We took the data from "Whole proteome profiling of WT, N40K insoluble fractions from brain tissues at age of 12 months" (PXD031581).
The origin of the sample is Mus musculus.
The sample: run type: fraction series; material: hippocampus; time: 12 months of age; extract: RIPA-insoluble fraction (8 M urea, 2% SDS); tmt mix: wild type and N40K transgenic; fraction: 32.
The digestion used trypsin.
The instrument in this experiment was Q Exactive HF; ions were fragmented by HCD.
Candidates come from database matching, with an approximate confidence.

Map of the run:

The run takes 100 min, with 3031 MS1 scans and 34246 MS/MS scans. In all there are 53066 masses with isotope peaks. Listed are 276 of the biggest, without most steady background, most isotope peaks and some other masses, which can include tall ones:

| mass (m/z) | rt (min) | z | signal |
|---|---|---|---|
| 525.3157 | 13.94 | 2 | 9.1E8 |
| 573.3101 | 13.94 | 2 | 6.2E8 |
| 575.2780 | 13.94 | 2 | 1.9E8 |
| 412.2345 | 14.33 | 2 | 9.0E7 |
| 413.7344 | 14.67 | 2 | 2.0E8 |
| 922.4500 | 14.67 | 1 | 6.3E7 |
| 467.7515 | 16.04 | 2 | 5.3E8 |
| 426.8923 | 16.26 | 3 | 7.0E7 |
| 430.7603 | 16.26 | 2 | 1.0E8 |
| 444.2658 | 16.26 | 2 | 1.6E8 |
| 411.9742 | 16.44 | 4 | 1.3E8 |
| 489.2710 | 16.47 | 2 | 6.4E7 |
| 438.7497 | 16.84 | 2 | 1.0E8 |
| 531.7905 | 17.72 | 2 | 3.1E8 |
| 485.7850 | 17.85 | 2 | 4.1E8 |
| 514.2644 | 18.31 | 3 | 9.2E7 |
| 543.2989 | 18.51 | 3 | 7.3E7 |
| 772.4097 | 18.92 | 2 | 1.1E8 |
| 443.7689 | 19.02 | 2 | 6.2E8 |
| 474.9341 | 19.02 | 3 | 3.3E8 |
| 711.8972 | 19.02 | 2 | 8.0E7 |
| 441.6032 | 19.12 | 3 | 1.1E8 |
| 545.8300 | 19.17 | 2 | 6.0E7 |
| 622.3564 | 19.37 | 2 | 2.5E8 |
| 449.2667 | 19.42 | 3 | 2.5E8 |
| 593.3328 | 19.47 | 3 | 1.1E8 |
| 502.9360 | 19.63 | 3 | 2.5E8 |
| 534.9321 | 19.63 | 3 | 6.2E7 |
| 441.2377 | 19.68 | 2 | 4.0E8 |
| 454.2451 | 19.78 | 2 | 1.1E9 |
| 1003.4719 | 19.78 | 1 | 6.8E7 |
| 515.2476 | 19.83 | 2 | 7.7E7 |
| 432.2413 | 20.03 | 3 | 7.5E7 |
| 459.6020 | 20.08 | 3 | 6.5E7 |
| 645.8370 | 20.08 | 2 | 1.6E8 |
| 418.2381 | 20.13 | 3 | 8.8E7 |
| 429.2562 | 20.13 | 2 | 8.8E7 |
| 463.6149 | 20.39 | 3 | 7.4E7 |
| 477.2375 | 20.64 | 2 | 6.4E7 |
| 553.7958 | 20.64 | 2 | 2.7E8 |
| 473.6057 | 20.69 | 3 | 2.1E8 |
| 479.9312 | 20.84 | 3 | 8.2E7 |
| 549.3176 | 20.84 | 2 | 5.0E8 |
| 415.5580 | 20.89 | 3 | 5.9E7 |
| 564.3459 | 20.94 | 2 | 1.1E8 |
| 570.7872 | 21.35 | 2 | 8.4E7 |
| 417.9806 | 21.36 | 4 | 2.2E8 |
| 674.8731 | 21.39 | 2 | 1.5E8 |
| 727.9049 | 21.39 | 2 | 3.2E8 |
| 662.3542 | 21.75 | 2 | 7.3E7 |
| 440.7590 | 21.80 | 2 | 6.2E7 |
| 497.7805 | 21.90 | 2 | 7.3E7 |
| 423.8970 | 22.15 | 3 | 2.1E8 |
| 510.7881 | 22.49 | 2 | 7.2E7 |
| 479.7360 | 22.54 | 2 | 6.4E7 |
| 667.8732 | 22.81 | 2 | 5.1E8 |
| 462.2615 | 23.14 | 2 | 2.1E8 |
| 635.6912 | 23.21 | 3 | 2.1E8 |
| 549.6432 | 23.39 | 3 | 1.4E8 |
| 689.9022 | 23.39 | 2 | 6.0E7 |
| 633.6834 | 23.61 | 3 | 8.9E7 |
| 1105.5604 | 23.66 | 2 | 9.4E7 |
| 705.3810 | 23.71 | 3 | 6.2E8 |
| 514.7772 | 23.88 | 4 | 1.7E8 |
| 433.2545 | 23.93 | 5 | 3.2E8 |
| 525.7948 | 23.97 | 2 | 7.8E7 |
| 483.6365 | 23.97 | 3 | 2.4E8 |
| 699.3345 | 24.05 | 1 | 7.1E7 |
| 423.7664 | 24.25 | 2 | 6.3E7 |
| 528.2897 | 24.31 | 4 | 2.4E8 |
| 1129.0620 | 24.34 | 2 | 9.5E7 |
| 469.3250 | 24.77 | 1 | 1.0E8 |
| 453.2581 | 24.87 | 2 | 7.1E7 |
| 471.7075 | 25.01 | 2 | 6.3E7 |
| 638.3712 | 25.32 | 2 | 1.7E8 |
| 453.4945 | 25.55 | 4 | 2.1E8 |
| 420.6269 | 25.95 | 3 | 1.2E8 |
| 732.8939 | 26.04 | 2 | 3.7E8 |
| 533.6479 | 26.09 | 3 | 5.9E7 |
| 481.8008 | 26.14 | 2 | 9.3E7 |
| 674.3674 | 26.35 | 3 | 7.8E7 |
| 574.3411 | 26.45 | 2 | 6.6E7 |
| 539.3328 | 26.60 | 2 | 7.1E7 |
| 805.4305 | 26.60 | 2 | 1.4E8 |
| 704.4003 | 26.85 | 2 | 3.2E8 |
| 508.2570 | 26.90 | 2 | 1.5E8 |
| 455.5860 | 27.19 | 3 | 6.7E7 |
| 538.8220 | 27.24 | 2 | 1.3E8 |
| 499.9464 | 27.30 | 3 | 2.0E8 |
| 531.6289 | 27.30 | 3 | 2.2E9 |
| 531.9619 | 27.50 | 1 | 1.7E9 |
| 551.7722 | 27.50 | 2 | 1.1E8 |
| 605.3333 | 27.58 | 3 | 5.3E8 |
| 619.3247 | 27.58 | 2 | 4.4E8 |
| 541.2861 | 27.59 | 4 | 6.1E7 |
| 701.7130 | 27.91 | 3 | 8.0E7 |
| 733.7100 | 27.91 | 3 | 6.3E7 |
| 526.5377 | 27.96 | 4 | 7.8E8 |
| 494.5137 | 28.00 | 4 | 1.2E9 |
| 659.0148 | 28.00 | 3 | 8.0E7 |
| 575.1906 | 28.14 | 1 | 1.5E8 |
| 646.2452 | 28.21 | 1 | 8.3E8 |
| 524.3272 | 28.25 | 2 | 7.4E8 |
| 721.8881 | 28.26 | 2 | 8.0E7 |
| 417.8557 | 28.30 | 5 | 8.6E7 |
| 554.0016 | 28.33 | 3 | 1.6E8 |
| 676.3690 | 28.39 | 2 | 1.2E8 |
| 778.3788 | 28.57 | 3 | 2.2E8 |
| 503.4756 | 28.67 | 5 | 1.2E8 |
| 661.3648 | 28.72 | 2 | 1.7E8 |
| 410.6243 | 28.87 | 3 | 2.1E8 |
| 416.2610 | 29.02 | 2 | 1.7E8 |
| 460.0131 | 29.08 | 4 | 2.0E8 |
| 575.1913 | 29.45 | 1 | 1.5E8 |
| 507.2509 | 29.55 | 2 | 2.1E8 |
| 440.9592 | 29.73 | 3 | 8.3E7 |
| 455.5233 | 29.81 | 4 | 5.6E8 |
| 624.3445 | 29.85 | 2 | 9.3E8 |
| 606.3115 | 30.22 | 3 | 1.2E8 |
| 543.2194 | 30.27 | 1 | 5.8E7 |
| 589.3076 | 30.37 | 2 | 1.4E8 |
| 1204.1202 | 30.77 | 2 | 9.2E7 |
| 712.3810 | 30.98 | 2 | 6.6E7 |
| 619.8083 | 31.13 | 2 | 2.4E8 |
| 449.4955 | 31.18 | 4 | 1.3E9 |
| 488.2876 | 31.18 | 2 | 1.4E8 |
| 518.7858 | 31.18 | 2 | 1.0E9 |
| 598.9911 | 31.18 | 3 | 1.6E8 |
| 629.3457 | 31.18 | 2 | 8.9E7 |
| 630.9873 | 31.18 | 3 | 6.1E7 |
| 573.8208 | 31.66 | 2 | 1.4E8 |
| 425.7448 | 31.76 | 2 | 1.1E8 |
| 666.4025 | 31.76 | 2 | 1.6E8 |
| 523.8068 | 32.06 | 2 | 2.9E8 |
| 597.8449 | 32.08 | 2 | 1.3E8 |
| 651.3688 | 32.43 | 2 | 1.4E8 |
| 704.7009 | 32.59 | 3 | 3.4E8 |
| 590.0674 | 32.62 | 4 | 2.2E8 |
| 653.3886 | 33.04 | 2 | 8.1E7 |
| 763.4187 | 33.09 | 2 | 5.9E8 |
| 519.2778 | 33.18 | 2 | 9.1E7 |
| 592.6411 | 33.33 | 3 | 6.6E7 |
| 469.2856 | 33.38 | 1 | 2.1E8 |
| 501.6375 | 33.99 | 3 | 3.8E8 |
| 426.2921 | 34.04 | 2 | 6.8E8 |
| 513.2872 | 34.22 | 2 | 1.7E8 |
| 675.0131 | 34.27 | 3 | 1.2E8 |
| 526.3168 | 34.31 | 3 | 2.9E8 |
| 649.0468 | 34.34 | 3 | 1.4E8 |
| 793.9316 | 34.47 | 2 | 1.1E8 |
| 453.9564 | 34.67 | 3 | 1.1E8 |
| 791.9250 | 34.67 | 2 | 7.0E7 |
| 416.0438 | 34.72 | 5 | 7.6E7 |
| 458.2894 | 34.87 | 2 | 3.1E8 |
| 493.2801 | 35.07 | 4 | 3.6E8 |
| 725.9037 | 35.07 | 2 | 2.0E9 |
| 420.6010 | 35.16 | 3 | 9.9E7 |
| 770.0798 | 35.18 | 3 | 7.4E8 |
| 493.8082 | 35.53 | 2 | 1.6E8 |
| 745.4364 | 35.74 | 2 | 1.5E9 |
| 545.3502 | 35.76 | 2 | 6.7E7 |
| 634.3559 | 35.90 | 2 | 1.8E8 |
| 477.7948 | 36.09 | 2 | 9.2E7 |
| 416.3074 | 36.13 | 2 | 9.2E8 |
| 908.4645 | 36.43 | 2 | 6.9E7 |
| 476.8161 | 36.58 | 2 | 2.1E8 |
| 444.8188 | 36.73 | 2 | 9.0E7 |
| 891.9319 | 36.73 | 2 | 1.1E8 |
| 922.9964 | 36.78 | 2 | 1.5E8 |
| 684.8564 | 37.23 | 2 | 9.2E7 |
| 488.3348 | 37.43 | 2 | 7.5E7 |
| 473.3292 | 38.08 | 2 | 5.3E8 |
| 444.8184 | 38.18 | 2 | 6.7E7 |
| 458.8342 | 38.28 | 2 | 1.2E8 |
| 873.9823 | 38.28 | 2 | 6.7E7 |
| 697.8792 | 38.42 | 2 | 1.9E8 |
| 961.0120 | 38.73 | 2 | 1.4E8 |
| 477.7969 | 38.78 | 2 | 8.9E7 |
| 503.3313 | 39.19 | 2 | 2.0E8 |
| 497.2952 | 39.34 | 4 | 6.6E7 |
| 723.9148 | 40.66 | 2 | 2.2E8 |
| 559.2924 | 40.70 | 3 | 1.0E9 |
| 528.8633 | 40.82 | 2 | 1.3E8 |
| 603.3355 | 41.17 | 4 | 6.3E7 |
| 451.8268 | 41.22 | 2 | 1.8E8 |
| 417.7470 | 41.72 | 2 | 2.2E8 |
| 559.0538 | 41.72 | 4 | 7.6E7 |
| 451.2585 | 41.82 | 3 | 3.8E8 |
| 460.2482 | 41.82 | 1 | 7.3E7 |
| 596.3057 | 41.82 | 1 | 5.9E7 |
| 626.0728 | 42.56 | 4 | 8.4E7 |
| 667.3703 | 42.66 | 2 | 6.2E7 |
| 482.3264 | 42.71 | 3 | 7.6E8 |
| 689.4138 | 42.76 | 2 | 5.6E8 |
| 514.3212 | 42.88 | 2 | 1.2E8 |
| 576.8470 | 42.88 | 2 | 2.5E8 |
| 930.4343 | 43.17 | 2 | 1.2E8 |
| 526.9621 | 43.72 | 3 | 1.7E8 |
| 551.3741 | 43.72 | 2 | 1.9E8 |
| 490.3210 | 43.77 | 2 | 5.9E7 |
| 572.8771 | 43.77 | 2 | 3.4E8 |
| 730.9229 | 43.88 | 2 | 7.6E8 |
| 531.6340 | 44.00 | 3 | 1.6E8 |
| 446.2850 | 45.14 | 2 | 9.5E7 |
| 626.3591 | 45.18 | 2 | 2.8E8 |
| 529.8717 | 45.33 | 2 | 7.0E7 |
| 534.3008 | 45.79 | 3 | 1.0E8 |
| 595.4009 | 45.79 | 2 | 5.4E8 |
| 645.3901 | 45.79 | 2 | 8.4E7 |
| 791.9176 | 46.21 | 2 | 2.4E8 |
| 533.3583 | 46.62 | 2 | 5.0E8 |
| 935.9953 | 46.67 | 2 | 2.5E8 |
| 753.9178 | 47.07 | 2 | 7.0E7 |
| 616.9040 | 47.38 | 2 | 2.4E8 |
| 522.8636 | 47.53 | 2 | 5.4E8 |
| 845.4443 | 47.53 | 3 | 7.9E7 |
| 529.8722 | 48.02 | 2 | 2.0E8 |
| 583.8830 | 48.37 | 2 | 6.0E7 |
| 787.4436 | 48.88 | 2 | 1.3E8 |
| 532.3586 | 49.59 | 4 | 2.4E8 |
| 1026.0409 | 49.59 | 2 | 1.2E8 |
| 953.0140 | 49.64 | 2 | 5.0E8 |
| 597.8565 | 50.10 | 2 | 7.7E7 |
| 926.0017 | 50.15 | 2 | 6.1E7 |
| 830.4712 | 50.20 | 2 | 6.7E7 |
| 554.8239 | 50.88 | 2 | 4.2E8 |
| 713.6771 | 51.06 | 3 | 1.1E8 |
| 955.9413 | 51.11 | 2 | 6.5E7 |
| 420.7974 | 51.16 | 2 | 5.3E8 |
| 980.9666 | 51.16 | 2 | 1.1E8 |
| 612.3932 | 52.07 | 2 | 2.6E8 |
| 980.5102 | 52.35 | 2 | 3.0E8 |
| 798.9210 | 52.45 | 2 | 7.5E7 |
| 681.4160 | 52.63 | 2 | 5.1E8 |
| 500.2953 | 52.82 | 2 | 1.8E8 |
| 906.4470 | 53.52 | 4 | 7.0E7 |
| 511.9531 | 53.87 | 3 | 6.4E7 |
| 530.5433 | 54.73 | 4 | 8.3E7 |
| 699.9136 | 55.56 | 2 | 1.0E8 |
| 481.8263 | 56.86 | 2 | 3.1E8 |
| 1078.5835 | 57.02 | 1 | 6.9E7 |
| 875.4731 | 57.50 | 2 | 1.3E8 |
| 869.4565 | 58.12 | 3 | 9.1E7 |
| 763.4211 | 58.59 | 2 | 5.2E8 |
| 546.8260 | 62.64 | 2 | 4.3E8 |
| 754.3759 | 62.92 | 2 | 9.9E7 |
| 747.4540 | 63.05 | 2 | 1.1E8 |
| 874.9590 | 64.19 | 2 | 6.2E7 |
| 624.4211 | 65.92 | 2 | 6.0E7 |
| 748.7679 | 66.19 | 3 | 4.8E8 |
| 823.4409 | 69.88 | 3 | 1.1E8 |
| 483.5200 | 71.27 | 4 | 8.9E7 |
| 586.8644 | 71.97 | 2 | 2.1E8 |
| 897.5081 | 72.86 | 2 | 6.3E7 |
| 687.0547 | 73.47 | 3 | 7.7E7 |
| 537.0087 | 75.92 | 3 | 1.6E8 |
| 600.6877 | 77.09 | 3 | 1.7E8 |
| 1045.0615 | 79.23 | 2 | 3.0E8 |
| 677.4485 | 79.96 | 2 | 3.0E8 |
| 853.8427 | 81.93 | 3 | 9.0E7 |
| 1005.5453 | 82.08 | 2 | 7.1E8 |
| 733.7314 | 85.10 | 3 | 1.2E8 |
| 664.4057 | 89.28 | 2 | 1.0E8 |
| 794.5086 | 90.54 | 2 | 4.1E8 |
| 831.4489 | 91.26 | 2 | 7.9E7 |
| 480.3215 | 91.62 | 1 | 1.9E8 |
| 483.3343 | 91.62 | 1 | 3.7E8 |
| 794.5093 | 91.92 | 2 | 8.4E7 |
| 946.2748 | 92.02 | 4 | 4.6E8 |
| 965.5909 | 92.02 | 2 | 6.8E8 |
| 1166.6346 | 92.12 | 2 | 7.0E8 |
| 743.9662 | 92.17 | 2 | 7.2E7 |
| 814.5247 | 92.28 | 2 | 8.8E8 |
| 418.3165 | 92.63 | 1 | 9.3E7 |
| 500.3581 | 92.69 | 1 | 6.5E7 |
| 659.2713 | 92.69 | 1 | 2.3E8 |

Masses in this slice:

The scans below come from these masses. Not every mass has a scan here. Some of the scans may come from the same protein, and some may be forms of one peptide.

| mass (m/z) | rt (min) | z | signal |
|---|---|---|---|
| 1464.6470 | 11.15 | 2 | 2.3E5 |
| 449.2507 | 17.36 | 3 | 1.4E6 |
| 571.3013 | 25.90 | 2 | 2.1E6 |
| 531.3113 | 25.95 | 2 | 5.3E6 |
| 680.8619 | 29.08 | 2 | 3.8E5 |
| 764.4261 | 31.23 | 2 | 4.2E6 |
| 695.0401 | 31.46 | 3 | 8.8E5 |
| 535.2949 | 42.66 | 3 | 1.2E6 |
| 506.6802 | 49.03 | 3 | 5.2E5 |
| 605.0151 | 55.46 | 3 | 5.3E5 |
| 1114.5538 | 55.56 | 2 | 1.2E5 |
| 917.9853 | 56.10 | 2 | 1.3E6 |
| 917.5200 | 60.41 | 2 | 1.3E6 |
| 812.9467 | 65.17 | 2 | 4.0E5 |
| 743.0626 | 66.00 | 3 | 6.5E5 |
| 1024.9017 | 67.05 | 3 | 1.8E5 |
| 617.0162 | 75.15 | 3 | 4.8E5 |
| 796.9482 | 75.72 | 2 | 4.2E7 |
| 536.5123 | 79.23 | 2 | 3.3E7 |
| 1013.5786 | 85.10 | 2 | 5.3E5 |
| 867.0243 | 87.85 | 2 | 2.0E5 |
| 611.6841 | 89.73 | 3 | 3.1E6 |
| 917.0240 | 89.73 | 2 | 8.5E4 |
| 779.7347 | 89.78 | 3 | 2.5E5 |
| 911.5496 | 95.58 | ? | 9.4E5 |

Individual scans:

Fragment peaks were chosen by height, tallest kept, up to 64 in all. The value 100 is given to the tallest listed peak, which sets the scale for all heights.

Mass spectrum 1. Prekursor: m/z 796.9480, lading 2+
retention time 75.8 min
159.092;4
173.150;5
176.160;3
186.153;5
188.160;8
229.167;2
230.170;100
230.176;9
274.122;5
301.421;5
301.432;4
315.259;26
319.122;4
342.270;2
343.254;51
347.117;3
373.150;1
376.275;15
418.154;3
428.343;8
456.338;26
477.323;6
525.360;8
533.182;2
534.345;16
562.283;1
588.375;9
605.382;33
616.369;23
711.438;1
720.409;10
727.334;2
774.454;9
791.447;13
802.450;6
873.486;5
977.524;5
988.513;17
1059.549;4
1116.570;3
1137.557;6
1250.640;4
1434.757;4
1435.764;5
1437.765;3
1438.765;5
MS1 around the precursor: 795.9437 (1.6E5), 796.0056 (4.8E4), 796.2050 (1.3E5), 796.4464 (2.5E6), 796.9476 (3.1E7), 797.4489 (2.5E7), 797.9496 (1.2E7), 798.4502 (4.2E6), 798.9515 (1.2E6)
Proposed peptide: (tmt)-LLC(cam)WADAGTK(tmt) [0.99]
Fragment annotation: [(159.09, "immonium W"), (230.17, "intact tag"), (274.12, "int. LC(cam)"), (315.26, "a1"), (319.12, "int. C(cam)W-CO"), (343.25, "b1"), (347.12, "int. C(cam)W"), (373.15, "int. WAD"), (376.28, "y1"), (418.15, "int. C(cam)WA"), (428.34, "a2"), (456.34, "b2"), (477.32, "y2"), (533.18, "int. C(cam)WAD"), (534.35, "y3"), (588.38, "a3"), (605.38, "y4"), (616.37, "b3"), (720.41, "y5"), (774.45, "a4"), (791.45, "y6"), (802.45, "b4"), (873.49, "b5"), (977.52, "y7"), (988.51, "b6"), (1059.55, "b7"), (1116.57, "b8"), (1137.56, "y8"), (1250.64, "y9")]

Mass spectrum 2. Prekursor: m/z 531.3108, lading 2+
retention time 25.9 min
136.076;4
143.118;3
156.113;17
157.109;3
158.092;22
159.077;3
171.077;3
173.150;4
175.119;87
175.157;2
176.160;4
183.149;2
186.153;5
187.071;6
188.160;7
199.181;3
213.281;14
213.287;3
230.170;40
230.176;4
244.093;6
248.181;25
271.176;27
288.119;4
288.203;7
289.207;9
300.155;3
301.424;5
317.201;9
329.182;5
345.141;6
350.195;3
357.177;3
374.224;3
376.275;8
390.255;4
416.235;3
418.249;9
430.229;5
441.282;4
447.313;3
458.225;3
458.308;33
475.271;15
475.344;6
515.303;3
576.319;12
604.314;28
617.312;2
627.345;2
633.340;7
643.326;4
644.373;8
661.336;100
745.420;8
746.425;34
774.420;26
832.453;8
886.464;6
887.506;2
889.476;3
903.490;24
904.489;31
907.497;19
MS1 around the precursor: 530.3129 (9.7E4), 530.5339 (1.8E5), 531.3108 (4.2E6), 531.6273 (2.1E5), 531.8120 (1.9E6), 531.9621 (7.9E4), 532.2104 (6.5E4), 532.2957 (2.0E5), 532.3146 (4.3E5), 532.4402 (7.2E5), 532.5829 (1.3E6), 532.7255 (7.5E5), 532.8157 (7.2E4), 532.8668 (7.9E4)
Proposed peptide: (tmt)-STGEGIIR [0.99]
Fragment annotation: [(157.11, "y1-H2O"), (158.09, "y1-NH3"), (159.08, "int. TG"), (175.12, "y1"), (187.07, "int. GE"), (230.17, "intact tag"), (244.09, "int. GEG"), (271.18, "y2-NH3"), (288.12, "int. TGE"), (288.20, "y2"), (289.21, "a1"), (300.16, "int. EGI"), (317.20, "b1"), (345.14, "int. TGEG"), (357.18, "int. GEGI"), (390.26, "a2"), (418.25, "b2"), (441.28, "y4-NH3"), (458.31, "y4"), (475.27, "b3"), (576.32, "a4"), (604.31, "b4"), (627.35, "y6-NH3"), (633.34, "a5"), (643.33, "b5-H2O"), (644.37, "y6"), (661.34, "b5"), (745.42, "y7"), (746.43, "a6"), (774.42, "b6"), (887.51, "b7")]

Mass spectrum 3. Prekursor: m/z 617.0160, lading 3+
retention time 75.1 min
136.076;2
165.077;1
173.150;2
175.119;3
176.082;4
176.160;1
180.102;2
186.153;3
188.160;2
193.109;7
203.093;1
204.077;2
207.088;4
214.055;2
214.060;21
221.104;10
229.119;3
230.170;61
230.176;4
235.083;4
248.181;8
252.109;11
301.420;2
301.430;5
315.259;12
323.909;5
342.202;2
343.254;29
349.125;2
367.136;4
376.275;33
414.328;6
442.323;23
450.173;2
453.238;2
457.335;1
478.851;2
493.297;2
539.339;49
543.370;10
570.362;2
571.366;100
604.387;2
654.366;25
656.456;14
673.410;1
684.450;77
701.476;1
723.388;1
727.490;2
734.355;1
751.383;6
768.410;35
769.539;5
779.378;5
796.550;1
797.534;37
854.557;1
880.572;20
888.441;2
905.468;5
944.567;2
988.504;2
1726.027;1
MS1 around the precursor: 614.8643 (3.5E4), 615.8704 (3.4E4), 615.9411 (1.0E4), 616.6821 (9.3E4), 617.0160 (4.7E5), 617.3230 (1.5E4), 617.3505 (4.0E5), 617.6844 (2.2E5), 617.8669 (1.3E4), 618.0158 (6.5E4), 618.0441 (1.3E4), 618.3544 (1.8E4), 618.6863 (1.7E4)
Proposed peptide: (tmt)-LVELLM(ox)HNDYK(tmt) [0.99]
Fragment annotation: [(136.08, "immonium Y"), (229.12, "int. VE"), (230.17, "intact tag"), (252.11, "int. HN"), (315.26, "a1"), (342.20, "int. VEL"), (343.25, "b1"), (367.14, "int. HND"), (376.28, "y1"), (414.33, "a2"), (442.32, "b2"), (453.24, "y5(2+)"), (539.34, "y2"), (543.37, "a3"), (571.37, "b3"), (654.37, "y3"), (656.46, "a4"), (684.45, "b4"), (751.38, "y4-NH3"), (768.41, "y4"), (769.54, "a5"), (797.53, "b5"), (880.57, "b6-CH4SO"), (888.44, "y5-NH3"), (905.47, "y5"), (944.57, "b6"), (988.50, "y6-CH4SO")]

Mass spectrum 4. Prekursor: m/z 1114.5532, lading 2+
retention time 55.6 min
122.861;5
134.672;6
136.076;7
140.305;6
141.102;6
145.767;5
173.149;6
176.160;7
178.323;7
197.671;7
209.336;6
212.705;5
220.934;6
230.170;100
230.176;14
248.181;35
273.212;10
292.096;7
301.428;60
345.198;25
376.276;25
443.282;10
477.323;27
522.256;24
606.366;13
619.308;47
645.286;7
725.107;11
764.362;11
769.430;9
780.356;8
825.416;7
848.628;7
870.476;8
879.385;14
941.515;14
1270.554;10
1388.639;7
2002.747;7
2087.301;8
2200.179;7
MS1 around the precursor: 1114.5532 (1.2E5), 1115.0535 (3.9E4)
Proposed peptide: (tmt)-DC(cam)RYALYDATYETK(tmt) with an M+1 precursor [0.90]
Fragment annotation: [(136.08, "immonium Y"), (230.17, "intact tag"), (345.20, "b1"), (376.28, "y1"), (477.32, "y2"), (606.37, "y3"), (769.43, "y4"), (870.48, "y5"), (941.52, "y6")]

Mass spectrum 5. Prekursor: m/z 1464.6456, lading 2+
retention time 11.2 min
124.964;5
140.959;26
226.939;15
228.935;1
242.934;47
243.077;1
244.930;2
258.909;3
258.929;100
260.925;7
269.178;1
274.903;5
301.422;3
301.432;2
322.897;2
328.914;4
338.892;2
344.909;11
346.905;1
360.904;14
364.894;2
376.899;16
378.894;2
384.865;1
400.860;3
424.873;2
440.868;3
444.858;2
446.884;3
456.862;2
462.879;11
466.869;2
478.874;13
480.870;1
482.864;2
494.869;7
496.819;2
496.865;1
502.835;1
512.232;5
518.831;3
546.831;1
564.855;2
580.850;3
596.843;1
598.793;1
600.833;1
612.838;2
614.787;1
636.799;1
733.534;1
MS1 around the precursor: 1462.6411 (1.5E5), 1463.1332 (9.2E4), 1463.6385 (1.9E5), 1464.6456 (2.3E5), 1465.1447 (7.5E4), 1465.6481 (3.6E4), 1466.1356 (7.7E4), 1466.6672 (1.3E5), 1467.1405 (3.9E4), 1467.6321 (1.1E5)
Proposed peptide: none found

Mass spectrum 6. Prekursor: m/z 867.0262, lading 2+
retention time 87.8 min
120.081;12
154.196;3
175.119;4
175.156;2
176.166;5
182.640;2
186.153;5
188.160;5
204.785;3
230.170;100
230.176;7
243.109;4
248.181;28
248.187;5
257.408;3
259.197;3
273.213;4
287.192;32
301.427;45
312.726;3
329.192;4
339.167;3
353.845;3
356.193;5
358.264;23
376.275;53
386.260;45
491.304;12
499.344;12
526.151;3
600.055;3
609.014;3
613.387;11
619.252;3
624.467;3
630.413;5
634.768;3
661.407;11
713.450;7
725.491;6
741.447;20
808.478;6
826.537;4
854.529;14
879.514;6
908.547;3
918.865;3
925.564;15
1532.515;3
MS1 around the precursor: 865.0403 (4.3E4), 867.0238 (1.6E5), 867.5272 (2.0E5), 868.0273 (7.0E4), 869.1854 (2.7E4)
Proposed peptide: (tmt)-GVINQLAFGIDK(tmt) [0.99]
Fragment annotation: [(120.08, "immonium F"), (230.17, "intact tag"), (243.11, "int. NQ"), (259.20, "a1"), (287.19, "b1"), (356.19, "int. INQ"), (358.26, "a2"), (376.28, "y1"), (386.26, "b2"), (491.30, "y2"), (499.34, "b3"), (613.39, "b4"), (661.41, "y4"), (713.45, "a5"), (741.45, "b5"), (808.48, "y5"), (826.54, "a6"), (854.53, "b6"), (879.51, "y6"), (908.55, "b7-NH3"), (925.56, "b7")]

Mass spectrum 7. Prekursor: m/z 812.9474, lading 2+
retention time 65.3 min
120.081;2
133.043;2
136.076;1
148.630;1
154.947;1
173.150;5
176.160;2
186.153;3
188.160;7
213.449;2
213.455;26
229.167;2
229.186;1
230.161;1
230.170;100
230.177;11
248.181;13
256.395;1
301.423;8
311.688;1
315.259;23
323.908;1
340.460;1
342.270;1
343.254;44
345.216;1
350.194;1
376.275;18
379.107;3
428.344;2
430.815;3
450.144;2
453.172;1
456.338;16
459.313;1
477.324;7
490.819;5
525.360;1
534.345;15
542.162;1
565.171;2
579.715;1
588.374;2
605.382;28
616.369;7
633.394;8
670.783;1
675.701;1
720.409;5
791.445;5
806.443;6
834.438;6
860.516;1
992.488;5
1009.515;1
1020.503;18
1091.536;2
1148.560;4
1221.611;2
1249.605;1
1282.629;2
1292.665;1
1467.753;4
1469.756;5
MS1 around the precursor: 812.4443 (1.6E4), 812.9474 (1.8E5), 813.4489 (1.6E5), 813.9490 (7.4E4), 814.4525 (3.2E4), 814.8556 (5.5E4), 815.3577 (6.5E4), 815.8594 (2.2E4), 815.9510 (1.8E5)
Against scan 1, the neutral mass is about 32.00 Da heavier. The peaks in common include scan 1's b2, b3, y1, y2, y3, y4, y5 and y6. Shifted by that mass: scan 1's b4 to 834.44, b6 to 1020.50, b7 to 1091.54, b8 to 1148.56, y7 to 1009.52.
Proposed peptide: (tmt)-LLC(cam)W(diox)ADAGTK(tmt) [0.90]
Fragment annotation: [(133.04, "immonium C(cam)"), (230.17, "intact tag"), (315.26, "a1"), (343.25, "b1"), (376.28, "y1"), (379.11, "int. C(cam)W(diox)"), (428.34, "a2"), (450.14, "int. C(cam)W(diox)A"), (456.34, "b2"), (459.31, "y2-H2O"), (477.32, "y2"), (534.35, "y3"), (565.17, "int. C(cam)W(diox)AD"), (588.37, "a3"), (605.38, "y4"), (616.37, "b3"), (720.41, "y5"), (791.45, "y6"), (806.44, "a4"), (834.44, "b4"), (992.49, "y7-NH3"), (1009.52, "y7"), (1020.50, "b6"), (1091.54, "b7"), (1148.56, "b8"), (1221.61, "a9"), (1249.61, "b9"), (1282.63, "y9")]

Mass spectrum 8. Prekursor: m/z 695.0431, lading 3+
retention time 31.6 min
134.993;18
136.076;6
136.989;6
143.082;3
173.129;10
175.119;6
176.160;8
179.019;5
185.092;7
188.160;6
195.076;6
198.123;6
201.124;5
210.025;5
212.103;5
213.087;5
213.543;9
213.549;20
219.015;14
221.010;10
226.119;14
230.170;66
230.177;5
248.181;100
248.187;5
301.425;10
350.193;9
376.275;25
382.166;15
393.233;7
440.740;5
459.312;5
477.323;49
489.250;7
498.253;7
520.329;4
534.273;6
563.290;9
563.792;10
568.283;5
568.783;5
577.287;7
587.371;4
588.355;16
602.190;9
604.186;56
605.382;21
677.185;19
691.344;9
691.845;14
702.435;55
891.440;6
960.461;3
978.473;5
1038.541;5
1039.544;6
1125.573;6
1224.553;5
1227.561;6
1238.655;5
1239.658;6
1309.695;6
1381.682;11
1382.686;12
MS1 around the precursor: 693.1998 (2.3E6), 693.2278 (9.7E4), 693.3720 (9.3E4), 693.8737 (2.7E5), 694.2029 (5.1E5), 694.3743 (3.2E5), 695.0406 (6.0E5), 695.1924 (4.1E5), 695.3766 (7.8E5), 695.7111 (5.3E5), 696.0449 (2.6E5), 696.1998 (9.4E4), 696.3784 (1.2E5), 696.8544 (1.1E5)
Proposed peptide: (tmt)-YRETESASLDPQTK(tmt) [0.99]
Fragment annotation: [(136.08, "immonium Y"), (230.17, "intact tag"), (376.28, "y1"), (393.23, "b1"), (459.31, "y2-H2O"), (477.32, "y2"), (489.25, "b6-H2O(2+)"), (498.25, "b6(2+)"), (568.28, "b8-H2O(2+)"), (568.78, "b8-H2O(2+) iso1"), (577.29, "b8(2+)"), (587.37, "y3-H2O"), (588.36, "y3-NH3"), (605.38, "y3"), (691.34, "b10(2+)"), (691.85, "b10(2+) iso1"), (702.44, "y4"), (891.44, "b5-NH3"), (978.47, "b6-NH3"), (1381.68, "b10"), (1382.69, "b10 iso1")]

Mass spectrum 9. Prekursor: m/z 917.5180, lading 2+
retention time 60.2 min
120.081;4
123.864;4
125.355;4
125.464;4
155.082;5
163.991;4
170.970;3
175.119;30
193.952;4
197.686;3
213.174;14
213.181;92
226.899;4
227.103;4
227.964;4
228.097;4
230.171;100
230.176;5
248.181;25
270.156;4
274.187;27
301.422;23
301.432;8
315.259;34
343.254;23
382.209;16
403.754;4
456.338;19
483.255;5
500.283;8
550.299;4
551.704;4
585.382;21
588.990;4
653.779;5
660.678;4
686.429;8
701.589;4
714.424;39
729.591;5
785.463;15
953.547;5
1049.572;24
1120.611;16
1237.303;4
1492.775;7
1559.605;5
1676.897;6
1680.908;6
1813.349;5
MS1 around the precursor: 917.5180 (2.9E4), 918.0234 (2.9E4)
Proposed peptide: (tmt)-IIEEAPAPGINPEVR [0.99]
Fragment annotation: [(175.12, "y1"), (230.17, "intact tag"), (274.19, "y2"), (315.26, "a1"), (343.25, "b1"), (382.21, "int. PGIN"), (456.34, "b2"), (483.26, "y4-NH3"), (500.28, "y4"), (550.30, "int. PAPGIN"), (585.38, "b3"), (686.43, "a4"), (714.42, "b4"), (785.46, "b5"), (953.55, "b7"), (1049.57, "y10"), (1120.61, "y11")]

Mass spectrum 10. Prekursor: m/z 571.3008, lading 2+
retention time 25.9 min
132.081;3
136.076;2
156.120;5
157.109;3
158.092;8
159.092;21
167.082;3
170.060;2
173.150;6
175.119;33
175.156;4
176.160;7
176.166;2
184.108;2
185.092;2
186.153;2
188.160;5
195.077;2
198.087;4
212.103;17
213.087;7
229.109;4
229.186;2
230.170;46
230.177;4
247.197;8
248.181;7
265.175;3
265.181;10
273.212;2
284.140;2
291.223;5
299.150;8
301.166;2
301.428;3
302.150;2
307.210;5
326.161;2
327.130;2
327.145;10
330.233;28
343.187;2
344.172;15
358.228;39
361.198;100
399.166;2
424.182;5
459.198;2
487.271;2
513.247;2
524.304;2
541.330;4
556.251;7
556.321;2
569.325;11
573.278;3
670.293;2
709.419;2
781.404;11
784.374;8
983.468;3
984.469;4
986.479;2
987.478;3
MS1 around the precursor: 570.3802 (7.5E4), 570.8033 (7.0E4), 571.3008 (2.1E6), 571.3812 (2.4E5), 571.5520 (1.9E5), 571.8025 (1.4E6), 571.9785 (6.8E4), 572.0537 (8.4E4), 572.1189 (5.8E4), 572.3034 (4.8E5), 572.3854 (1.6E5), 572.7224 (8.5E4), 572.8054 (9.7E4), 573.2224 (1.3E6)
Proposed peptide: (tmt)-QPNPDWR [0.90]
Fragment annotation: [(157.11, "y1-H2O"), (158.09, "y1-NH3"), (159.09, "immonium W"), (175.12, "y1"), (184.11, "int. PN-CO"), (185.09, "int. PD-CO"), (212.10, "int. PN"), (213.09, "int. PD"), (230.17, "intact tag"), (327.13, "int. NPD"), (330.23, "a1"), (343.19, "y2-H2O"), (344.17, "y2-NH3"), (358.23, "b1"), (361.20, "y2"), (399.17, "int. PDW"), (424.18, "int. PNPD"), (459.20, "y3-NH3"), (541.33, "a3"), (556.25, "y4-NH3"), (569.33, "b3"), (573.28, "y4"), (670.29, "y5-NH3"), (781.40, "b5"), (784.37, "y6")]

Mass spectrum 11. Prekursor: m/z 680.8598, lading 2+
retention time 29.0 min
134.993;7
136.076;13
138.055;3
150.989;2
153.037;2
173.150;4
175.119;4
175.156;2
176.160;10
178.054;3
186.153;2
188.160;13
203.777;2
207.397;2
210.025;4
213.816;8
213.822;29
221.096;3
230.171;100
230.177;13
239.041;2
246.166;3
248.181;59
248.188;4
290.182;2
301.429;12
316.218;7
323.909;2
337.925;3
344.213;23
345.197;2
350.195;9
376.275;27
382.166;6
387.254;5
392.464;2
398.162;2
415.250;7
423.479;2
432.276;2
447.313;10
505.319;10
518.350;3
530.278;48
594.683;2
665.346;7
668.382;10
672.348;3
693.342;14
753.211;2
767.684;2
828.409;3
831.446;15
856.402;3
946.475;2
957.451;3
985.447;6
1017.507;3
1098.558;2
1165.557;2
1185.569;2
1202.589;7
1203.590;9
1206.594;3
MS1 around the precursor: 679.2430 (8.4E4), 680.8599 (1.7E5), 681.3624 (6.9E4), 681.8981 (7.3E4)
Proposed peptide: (tmt)-NADYYEK(tmt) [0.99]
Fragment annotation: [(136.08, "immonium Y"), (230.17, "intact tag"), (316.22, "a1"), (344.21, "b1"), (376.28, "y1"), (387.25, "a2"), (415.25, "b2"), (505.32, "y2"), (530.28, "b3"), (665.35, "a4"), (668.38, "y3"), (672.35, "precursor-NH3(2+)"), (693.34, "b4"), (828.41, "a5"), (831.45, "y4"), (856.40, "b5"), (946.48, "y5"), (957.45, "a6"), (985.45, "b6"), (1017.51, "y6")]

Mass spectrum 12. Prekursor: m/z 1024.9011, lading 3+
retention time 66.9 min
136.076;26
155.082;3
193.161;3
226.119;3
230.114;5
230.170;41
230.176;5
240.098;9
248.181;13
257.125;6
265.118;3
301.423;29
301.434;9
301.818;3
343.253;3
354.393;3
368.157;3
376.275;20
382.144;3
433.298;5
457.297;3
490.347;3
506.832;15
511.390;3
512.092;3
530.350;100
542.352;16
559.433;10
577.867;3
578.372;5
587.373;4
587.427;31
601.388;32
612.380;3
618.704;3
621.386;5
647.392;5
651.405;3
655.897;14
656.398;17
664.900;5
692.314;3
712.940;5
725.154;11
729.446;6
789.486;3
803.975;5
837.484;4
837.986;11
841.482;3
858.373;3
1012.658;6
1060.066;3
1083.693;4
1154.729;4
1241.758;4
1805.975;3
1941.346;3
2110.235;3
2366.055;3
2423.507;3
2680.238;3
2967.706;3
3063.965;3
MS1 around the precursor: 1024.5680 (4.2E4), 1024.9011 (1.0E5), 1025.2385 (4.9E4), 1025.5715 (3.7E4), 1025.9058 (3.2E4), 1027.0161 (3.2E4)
Proposed peptide: (tmt)-K(tmt)PQTVAASSIYSMYTQQQAPGK(tmt) with an M+1 precursor [0.95]
Fragment annotation: [(136.08, "immonium Y"), (155.08, "int. PG"), (226.12, "int. PQ"), (230.11, "int. QT"), (230.17, "intact tag"), (257.13, "int. QQ"), (265.12, "int. YT"), (376.28, "y1"), (382.14, "int. YSM"), (433.30, "y2"), (457.30, "b4(2+)"), (506.83, "b5(2+)"), (530.35, "y3"), (542.35, "b6(2+)"), (559.43, "a1"), (577.87, "b7(2+)"), (578.37, "b7(2+) iso1"), (587.43, "b1"), (601.39, "y4"), (612.38, "b8-H2O(2+)"), (621.39, "b8(2+)"), (655.90, "b9-H2O(2+)"), (656.40, "b9-H2O(2+) iso1"), (664.90, "b9(2+)"), (729.45, "y5"), (837.48, "b12-H2O(2+)"), (837.99, "b12-H2O(2+) iso1"), (1012.66, "b5"), (1083.69, "b6"), (1154.73, "b7"), (1241.76, "b8"), (1805.98, "b13-NH3")]

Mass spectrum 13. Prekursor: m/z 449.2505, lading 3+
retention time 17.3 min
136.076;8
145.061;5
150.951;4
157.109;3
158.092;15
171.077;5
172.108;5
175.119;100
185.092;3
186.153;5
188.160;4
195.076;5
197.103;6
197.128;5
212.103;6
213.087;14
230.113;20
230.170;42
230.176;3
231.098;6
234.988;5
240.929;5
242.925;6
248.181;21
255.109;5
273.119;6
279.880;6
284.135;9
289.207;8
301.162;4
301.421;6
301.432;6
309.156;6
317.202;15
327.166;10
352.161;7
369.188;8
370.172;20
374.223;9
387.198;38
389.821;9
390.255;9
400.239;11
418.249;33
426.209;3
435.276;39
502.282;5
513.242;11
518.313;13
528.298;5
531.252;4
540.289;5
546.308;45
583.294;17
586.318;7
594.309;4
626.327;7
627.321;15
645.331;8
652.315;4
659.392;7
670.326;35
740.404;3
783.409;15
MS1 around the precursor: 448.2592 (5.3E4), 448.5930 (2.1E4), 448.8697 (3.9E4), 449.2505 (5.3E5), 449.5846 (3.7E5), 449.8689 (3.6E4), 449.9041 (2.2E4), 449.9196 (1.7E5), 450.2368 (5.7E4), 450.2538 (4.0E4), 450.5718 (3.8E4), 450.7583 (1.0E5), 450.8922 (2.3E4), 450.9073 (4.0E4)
Proposed peptide: (tmt)-STQLSGRPDR [0.90]
Fragment annotation: [(145.06, "int. SG"), (157.11, "y1-H2O"), (158.09, "y1-NH3"), (175.12, "y1"), (185.09, "int. PD-CO"), (212.10, "int. TQ-H2O"), (213.09, "int. PD"), (230.11, "int. TQ"), (230.17, "intact tag"), (273.12, "y2-NH3"), (289.21, "a1"), (301.16, "int. SGR"), (317.20, "b1"), (369.19, "y3-H2O"), (370.17, "y3-NH3"), (387.20, "y3"), (390.26, "a2"), (400.24, "b2-H2O"), (418.25, "b2"), (426.21, "int. GRPD"), (518.31, "a3"), (528.30, "b3-H2O"), (546.31, "b3"), (583.29, "y5-NH3"), (586.32, "b9(2+)"), (659.39, "b4"), (670.33, "y6-NH3"), (783.41, "y7-NH3")]

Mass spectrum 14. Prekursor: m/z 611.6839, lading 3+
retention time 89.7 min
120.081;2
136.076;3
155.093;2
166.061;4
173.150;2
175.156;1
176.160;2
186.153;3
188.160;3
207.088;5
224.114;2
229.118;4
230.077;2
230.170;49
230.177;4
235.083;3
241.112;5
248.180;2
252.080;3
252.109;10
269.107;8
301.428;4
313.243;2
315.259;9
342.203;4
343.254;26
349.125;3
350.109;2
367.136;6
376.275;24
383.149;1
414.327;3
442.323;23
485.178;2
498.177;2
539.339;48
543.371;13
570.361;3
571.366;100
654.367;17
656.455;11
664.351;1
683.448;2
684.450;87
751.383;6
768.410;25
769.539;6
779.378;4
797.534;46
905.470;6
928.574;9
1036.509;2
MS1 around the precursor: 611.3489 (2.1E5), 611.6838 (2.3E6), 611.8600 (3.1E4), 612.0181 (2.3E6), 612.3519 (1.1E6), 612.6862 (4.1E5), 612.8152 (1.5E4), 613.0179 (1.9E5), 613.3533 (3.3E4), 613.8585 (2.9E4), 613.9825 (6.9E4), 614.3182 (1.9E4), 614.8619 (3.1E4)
Relative to scan 3, the neutral mass is about 16.00 Da lighter. Shared peaks include scan 3's b3, b4, b5, y1, y2, y3, y4 and y5. Moved by the same mass: that scan's b6 to 928.57.
Proposed peptide: (tmt)-LVELLMHNDYK(tmt) [0.99]
Fragment annotation: [(136.08, "immonium Y"), (224.11, "int. HN-CO"), (229.12, "int. VE"), (230.08, "int. ND"), (230.17, "intact tag"), (241.11, "int. MH-CO"), (252.11, "int. HN"), (269.11, "int. MH"), (315.26, "a1"), (342.20, "int. VEL"), (343.25, "b1"), (367.14, "int. HND"), (376.28, "y1"), (383.15, "int. MHN"), (414.33, "a2"), (442.32, "b2"), (498.18, "int. MHND"), (539.34, "y2"), (543.37, "a3"), (571.37, "b3"), (654.37, "y3"), (656.46, "a4"), (684.45, "b4"), (751.38, "y4-NH3"), (768.41, "y4"), (769.54, "a5"), (797.53, "b5"), (905.47, "y5"), (928.57, "b6"), (1036.51, "y6")]

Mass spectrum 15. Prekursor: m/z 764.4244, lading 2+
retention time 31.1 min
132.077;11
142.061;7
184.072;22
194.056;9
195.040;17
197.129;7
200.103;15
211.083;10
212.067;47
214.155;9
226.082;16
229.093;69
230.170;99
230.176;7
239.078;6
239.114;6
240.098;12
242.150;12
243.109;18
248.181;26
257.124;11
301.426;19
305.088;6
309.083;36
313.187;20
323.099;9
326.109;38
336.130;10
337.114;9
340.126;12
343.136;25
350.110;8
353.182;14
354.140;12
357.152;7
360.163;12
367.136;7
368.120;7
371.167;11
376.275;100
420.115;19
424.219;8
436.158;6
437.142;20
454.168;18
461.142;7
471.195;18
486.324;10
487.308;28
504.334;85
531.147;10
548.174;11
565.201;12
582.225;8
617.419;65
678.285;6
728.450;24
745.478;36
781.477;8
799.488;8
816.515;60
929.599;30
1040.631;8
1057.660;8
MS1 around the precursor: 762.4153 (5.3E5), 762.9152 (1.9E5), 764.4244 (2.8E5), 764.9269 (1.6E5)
Proposed peptide: NNNQQLAQLQK(tmt) [0.99]
Fragment annotation: [(200.10, "int. AQ"), (211.08, "b2-H2O"), (212.07, "b2-NH3"), (214.16, "int. QL-CO"), (229.09, "b2"), (230.17, "intact tag"), (242.15, "int. QL"), (243.11, "int. NQ"), (257.12, "int. QQ"), (313.19, "int. QLA"), (326.11, "b3-NH3"), (343.14, "b3"), (357.15, "int. NNQ"), (371.17, "int. NQQ"), (376.28, "y1"), (454.17, "b4-NH3"), (471.20, "b4"), (486.32, "y2-H2O"), (487.31, "y2-NH3"), (504.33, "y2"), (582.23, "b5-NH3"), (617.42, "y3"), (728.45, "y4-NH3"), (745.48, "y4"), (799.49, "y5-NH3"), (816.52, "y5"), (929.60, "y6"), (1040.63, "y7-NH3"), (1057.66, "y7")]

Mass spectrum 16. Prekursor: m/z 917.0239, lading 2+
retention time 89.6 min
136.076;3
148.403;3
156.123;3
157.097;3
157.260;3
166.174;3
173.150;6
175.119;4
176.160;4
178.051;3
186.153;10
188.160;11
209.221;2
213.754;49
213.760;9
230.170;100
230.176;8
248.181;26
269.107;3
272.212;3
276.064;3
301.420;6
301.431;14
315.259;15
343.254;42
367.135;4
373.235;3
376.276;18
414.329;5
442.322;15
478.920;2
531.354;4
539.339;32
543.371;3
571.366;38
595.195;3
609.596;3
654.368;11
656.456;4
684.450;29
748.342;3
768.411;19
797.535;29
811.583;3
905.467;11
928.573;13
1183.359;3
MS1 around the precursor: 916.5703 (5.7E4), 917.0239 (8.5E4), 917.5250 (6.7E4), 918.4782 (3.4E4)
Same neutral mass as scan 14, in a different charge state and at about the same time. The peaks in common include scan 14's b4, b5, b6, y1, y2, y3, y4 and y5.
Proposed peptide: (tmt)-LVELLMHNDYK(tmt) [0.99]
Fragment annotation: [(136.08, "immonium Y"), (230.17, "intact tag"), (269.11, "int. MH"), (315.26, "a1"), (343.25, "b1"), (367.14, "int. HND"), (376.28, "y1"), (414.33, "a2"), (442.32, "b2"), (539.34, "y2"), (543.37, "a3"), (571.37, "b3"), (654.37, "y3"), (656.46, "a4"), (684.45, "b4"), (768.41, "y4"), (797.54, "b5"), (905.47, "y5"), (928.57, "b6")]

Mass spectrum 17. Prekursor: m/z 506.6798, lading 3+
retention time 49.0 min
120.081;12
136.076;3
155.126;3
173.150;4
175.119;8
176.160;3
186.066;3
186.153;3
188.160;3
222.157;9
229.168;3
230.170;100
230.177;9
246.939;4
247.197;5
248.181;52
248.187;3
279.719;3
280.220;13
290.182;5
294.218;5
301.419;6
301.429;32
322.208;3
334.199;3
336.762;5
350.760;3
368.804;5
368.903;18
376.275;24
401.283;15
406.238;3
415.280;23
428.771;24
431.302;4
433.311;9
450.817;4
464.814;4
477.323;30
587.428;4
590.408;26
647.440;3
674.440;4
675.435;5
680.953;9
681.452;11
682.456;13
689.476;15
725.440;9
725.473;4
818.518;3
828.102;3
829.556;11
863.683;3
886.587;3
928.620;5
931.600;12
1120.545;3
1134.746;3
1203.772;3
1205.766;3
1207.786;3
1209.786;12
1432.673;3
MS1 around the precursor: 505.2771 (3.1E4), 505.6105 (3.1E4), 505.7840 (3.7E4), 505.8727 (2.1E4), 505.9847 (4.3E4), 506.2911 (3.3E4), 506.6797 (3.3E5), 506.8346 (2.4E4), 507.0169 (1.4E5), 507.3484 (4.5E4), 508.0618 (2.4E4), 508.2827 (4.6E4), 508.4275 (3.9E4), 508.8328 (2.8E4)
Proposed peptide: (tmt)-K(tmt)LEVLTK(tmt) [0.99]
Fragment annotation: [(230.17, "intact tag"), (294.22, "b1(2+)"), (350.76, "b2(2+)"), (376.28, "y1"), (415.28, "b3(2+)"), (464.81, "b4(2+)"), (477.32, "y2"), (587.43, "b1"), (590.41, "y3"), (689.48, "y4"), (818.52, "y5"), (829.56, "b3"), (928.62, "b4"), (931.60, "y6")]

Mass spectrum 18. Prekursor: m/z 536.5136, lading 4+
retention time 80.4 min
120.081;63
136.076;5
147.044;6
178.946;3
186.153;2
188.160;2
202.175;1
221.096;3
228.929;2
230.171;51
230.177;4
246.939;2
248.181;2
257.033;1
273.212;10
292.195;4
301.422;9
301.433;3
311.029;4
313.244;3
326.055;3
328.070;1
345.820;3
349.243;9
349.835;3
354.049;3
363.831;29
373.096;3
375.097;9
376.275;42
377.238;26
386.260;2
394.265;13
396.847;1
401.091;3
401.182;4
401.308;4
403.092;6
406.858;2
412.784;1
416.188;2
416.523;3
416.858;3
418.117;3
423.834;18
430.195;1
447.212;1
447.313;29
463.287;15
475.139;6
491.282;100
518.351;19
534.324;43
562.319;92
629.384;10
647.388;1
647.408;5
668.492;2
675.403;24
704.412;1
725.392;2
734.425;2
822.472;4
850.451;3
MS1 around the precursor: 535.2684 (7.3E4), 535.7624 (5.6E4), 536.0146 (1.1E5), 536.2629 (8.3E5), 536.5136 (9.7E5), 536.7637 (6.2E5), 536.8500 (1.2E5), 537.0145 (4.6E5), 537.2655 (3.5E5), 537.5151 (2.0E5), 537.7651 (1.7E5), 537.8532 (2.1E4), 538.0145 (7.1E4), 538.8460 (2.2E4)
Proposed peptide: unknown

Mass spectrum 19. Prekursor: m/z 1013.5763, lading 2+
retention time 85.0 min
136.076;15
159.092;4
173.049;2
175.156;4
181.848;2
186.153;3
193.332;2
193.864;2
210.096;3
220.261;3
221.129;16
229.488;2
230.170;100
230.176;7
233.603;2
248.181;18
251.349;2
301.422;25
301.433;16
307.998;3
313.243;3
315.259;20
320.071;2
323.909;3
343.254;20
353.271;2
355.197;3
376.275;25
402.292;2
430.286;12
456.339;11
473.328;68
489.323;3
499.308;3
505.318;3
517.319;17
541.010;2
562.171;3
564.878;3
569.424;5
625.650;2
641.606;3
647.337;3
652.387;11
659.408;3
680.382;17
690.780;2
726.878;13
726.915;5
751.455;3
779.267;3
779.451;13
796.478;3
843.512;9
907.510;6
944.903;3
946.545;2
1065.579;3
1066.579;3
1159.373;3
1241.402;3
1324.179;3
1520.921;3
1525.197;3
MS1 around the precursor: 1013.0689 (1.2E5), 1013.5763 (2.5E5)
Proposed peptide: (tmt)-ISSYVQTGISTWPK(tmt) with an M+1 precursor [0.99]
Fragment annotation: [(136.08, "immonium Y"), (159.09, "immonium W"), (230.17, "intact tag"), (315.26, "a1"), (343.25, "b1"), (376.28, "y1"), (402.29, "a2"), (430.29, "b2"), (473.33, "y2"), (489.32, "a3"), (499.31, "b3-H2O"), (517.32, "b3"), (652.39, "a4"), (659.41, "y3"), (680.38, "b4"), (751.46, "a5"), (779.45, "b5"), (907.51, "b6"), (1065.58, "b8"), (1066.58, "b8 iso1")]

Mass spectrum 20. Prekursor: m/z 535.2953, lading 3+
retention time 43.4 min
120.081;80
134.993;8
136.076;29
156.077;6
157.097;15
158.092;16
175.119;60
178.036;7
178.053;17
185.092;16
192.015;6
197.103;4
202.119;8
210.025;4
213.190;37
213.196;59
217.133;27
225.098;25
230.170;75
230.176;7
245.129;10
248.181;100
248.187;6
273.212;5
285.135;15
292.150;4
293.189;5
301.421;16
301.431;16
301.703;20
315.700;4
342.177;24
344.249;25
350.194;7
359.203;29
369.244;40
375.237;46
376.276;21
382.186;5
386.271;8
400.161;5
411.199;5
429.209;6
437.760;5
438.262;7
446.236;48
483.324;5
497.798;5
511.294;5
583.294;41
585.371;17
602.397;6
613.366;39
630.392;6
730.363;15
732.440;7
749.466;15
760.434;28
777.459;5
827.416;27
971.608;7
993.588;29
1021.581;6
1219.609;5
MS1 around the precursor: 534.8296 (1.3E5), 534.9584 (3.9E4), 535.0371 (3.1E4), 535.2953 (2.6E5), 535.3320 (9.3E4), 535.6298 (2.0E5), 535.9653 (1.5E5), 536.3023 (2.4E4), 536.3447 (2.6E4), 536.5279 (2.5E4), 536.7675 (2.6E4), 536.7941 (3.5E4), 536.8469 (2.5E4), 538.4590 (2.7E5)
Proposed peptide: (tmt)-RPFFPFHSPSR [0.99]
Fragment annotation: [(120.08, "immonium F"), (158.09, "y1-NH3"), (175.12, "y1"), (230.17, "intact tag"), (292.15, "y5(2+)"), (315.70, "b3(2+)"), (342.18, "y3-NH3"), (359.20, "y3"), (382.19, "int. PFH"), (386.27, "b1"), (429.21, "y4-NH3"), (437.76, "b5(2+)"), (446.24, "y4"), (483.32, "b2"), (511.29, "b6(2+)"), (583.29, "y5"), (602.40, "a3"), (613.37, "b3-NH3"), (630.39, "b3"), (730.36, "y6"), (749.47, "a4"), (760.43, "b4-NH3"), (777.46, "b4"), (827.42, "y7"), (993.59, "a6"), (1021.58, "b6")]

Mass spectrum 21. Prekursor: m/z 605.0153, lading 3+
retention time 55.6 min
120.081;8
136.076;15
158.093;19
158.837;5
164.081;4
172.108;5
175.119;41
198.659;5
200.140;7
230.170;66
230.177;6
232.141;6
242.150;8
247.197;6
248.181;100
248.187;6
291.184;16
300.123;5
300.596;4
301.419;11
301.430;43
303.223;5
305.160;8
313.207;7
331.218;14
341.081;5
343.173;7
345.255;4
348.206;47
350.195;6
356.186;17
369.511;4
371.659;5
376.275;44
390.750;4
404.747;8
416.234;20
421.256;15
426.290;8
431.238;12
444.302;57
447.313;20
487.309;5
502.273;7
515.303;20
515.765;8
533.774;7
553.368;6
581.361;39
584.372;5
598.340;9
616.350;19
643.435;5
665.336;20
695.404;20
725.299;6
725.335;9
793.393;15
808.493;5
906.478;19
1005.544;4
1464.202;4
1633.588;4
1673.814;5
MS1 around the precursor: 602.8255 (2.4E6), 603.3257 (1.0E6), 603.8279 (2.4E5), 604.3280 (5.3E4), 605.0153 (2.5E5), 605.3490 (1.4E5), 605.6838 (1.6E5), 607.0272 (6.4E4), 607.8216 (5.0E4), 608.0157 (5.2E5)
Proposed peptide: (tmt)-TLHNLVIQYAAQGR [0.99]
Fragment annotation: [(136.08, "immonium Y"), (158.09, "y1-NH3"), (175.12, "y1"), (230.17, "intact tag"), (232.14, "y2"), (242.15, "int. IQ"), (291.18, "b3(2+)"), (303.22, "a1"), (331.22, "b1"), (343.17, "y3-NH3"), (348.21, "b4(2+)"), (404.75, "b5(2+)"), (426.29, "b2-H2O"), (431.24, "y4"), (444.30, "b2"), (502.27, "y5"), (553.37, "a3"), (581.36, "b3"), (665.34, "y6"), (695.40, "b4"), (793.39, "y7"), (808.49, "b5"), (906.48, "y8"), (1005.54, "y9")]

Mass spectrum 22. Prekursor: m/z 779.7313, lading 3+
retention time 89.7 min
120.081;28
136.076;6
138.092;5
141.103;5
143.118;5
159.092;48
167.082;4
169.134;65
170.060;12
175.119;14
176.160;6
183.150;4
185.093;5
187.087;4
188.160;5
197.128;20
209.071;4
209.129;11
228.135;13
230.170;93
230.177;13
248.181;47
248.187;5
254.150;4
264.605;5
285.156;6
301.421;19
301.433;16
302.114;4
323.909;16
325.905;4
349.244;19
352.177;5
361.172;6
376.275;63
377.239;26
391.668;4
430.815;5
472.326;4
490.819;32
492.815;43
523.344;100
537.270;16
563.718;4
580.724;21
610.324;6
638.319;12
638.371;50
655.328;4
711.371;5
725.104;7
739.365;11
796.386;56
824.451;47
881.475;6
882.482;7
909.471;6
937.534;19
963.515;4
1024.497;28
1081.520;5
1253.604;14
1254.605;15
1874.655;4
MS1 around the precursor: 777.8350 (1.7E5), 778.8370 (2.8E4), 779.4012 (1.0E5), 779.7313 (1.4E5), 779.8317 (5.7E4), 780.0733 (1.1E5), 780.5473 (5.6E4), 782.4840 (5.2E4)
Proposed peptide: (tmt)-FC(cam)TTGIDGAM(ox)TIWDFK(tmt) [0.98]
Fragment annotation: [(120.08, "immonium F"), (159.09, "immonium W"), (230.17, "intact tag"), (302.11, "int. WD"), (349.24, "a1"), (376.28, "y1"), (377.24, "b1"), (523.34, "y2"), (537.27, "b2"), (610.32, "a3"), (638.32, "b3"), (638.37, "y3"), (711.37, "a4"), (739.37, "b4"), (796.39, "b5"), (824.45, "y4"), (881.48, "a6"), (882.48, "a6 iso1"), (909.47, "b6"), (937.53, "y5"), (1024.50, "b7"), (1081.52, "b8")]

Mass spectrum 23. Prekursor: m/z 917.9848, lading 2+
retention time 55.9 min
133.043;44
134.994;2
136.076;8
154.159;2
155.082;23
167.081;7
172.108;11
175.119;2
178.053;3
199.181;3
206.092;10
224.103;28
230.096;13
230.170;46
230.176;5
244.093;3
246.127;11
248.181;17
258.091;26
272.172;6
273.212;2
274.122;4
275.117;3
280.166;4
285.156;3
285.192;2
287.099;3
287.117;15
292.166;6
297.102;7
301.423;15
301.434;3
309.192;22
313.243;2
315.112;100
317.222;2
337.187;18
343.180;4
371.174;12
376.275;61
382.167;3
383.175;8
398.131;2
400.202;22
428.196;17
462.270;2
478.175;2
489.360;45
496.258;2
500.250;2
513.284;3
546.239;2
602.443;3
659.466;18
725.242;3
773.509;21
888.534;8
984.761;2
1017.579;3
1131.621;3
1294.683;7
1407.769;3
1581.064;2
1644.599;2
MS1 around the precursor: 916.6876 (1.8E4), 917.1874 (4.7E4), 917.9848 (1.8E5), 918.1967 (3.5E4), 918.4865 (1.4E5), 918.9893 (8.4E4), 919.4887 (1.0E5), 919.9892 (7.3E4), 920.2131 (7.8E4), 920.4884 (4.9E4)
Proposed peptide: GPC(cam)IIYNEDNGIIK(tmt) [0.99]
Fragment annotation: [(133.04, "immonium C(cam)"), (136.08, "immonium Y"), (155.08, "b2"), (230.10, "int. PC(cam)-CO"), (230.17, "intact tag"), (244.09, "int. NE"), (246.13, "int. C(cam)I-CO"), (258.09, "int. PC(cam)"), (274.12, "int. C(cam)I"), (285.16, "int. NGI"), (287.10, "int. DNG"), (287.12, "a3"), (297.10, "b3-H2O"), (315.11, "b3"), (371.17, "int. PC(cam)I"), (376.28, "y1"), (400.20, "a4"), (428.20, "b4"), (489.36, "y2"), (602.44, "y3"), (659.47, "y4"), (773.51, "y5"), (888.53, "y6"), (1017.58, "y7"), (1131.62, "y8"), (1294.68, "y9"), (1407.77, "y10")]

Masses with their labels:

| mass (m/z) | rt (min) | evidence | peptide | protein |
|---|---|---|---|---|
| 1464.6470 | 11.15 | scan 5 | not assigned | - |
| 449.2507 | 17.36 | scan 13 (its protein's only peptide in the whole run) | (tmt)-STQLSGRPDR | Rnd2 (rests on one peptide) |
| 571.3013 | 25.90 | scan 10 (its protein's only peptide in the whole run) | (tmt)-QPNPDWR | Pcdhac2 (or a close relative) (rests on one peptide) |
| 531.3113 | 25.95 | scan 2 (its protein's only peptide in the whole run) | (tmt)-STGEGIIR | Clstn1 (rests on one peptide) |
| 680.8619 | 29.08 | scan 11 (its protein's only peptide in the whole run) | (tmt)-NADYYEK(tmt) | Ash1l (rests on one peptide) |
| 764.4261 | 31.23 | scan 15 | NNNQQLAQLQK(tmt) | Nckap1 |
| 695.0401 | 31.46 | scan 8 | (tmt)-YRETESASLDPQTK(tmt) | Nid2 |
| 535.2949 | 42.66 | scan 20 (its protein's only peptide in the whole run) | (tmt)-RPFFPFHSPSR | Cryab (rests on one peptide) |
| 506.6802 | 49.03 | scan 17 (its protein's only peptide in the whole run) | (tmt)-K(tmt)LEVLTK(tmt) | Pibf1 (rests on one peptide) |
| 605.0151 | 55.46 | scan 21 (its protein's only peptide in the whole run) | (tmt)-TLHNLVIQYAAQGR | Klc4 (rests on one peptide) |
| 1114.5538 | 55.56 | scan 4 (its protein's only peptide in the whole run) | (tmt)-DC(cam)RYALYDATYETK(tmt) with an M+1 precursor | Cfl2 (or a close relative) (rests on one peptide) |
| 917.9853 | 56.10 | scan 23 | GPC(cam)IIYNEDNGIIK(tmt) | Rpl4 |
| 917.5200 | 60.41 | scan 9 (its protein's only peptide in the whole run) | (tmt)-IIEEAPAPGINPEVR | Mccc1 (rests on one peptide) |
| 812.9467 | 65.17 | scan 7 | (tmt)-LLC(cam)W(diox)ADAGTK(tmt) | Nid2 |
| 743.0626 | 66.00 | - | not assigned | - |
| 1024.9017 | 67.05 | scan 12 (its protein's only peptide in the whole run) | (tmt)-K(tmt)PQTVAASSIYSMYTQQQAPGK(tmt) with an M+1 precursor | Tp53bp2 (rests on one peptide) |
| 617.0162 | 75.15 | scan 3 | (tmt)-LVELLM(ox)HNDYK(tmt) | Kpna1 (or a close relative) |
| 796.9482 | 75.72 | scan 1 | (tmt)-LLC(cam)WADAGTK(tmt) | Nid2 |
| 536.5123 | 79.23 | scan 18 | not assigned | - |
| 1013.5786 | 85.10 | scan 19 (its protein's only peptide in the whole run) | (tmt)-ISSYVQTGISTWPK(tmt) with an M+1 precursor | Tdrkh (rests on one peptide) |
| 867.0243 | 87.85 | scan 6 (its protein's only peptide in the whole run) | (tmt)-GVINQLAFGIDK(tmt) | Dync2li1 (rests on one peptide) |
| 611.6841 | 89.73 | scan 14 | (tmt)-LVELLMHNDYK(tmt) | Kpna1 (or a close relative) |
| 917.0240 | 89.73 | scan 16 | (tmt)-LVELLMHNDYK(tmt) | Kpna1 (or a close relative) |
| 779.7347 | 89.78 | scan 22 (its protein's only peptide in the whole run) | (tmt)-FC(cam)TTGIDGAM(ox)TIWDFK(tmt) | Arpc1a (rests on one peptide) |
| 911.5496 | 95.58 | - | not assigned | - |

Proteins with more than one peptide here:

- Scans 1, 7 and 8: 2 peptides of Nidogen-2 (Nid2, O88322). These scans cover residues 381-394 and 1315-1324 of its 1403 residues.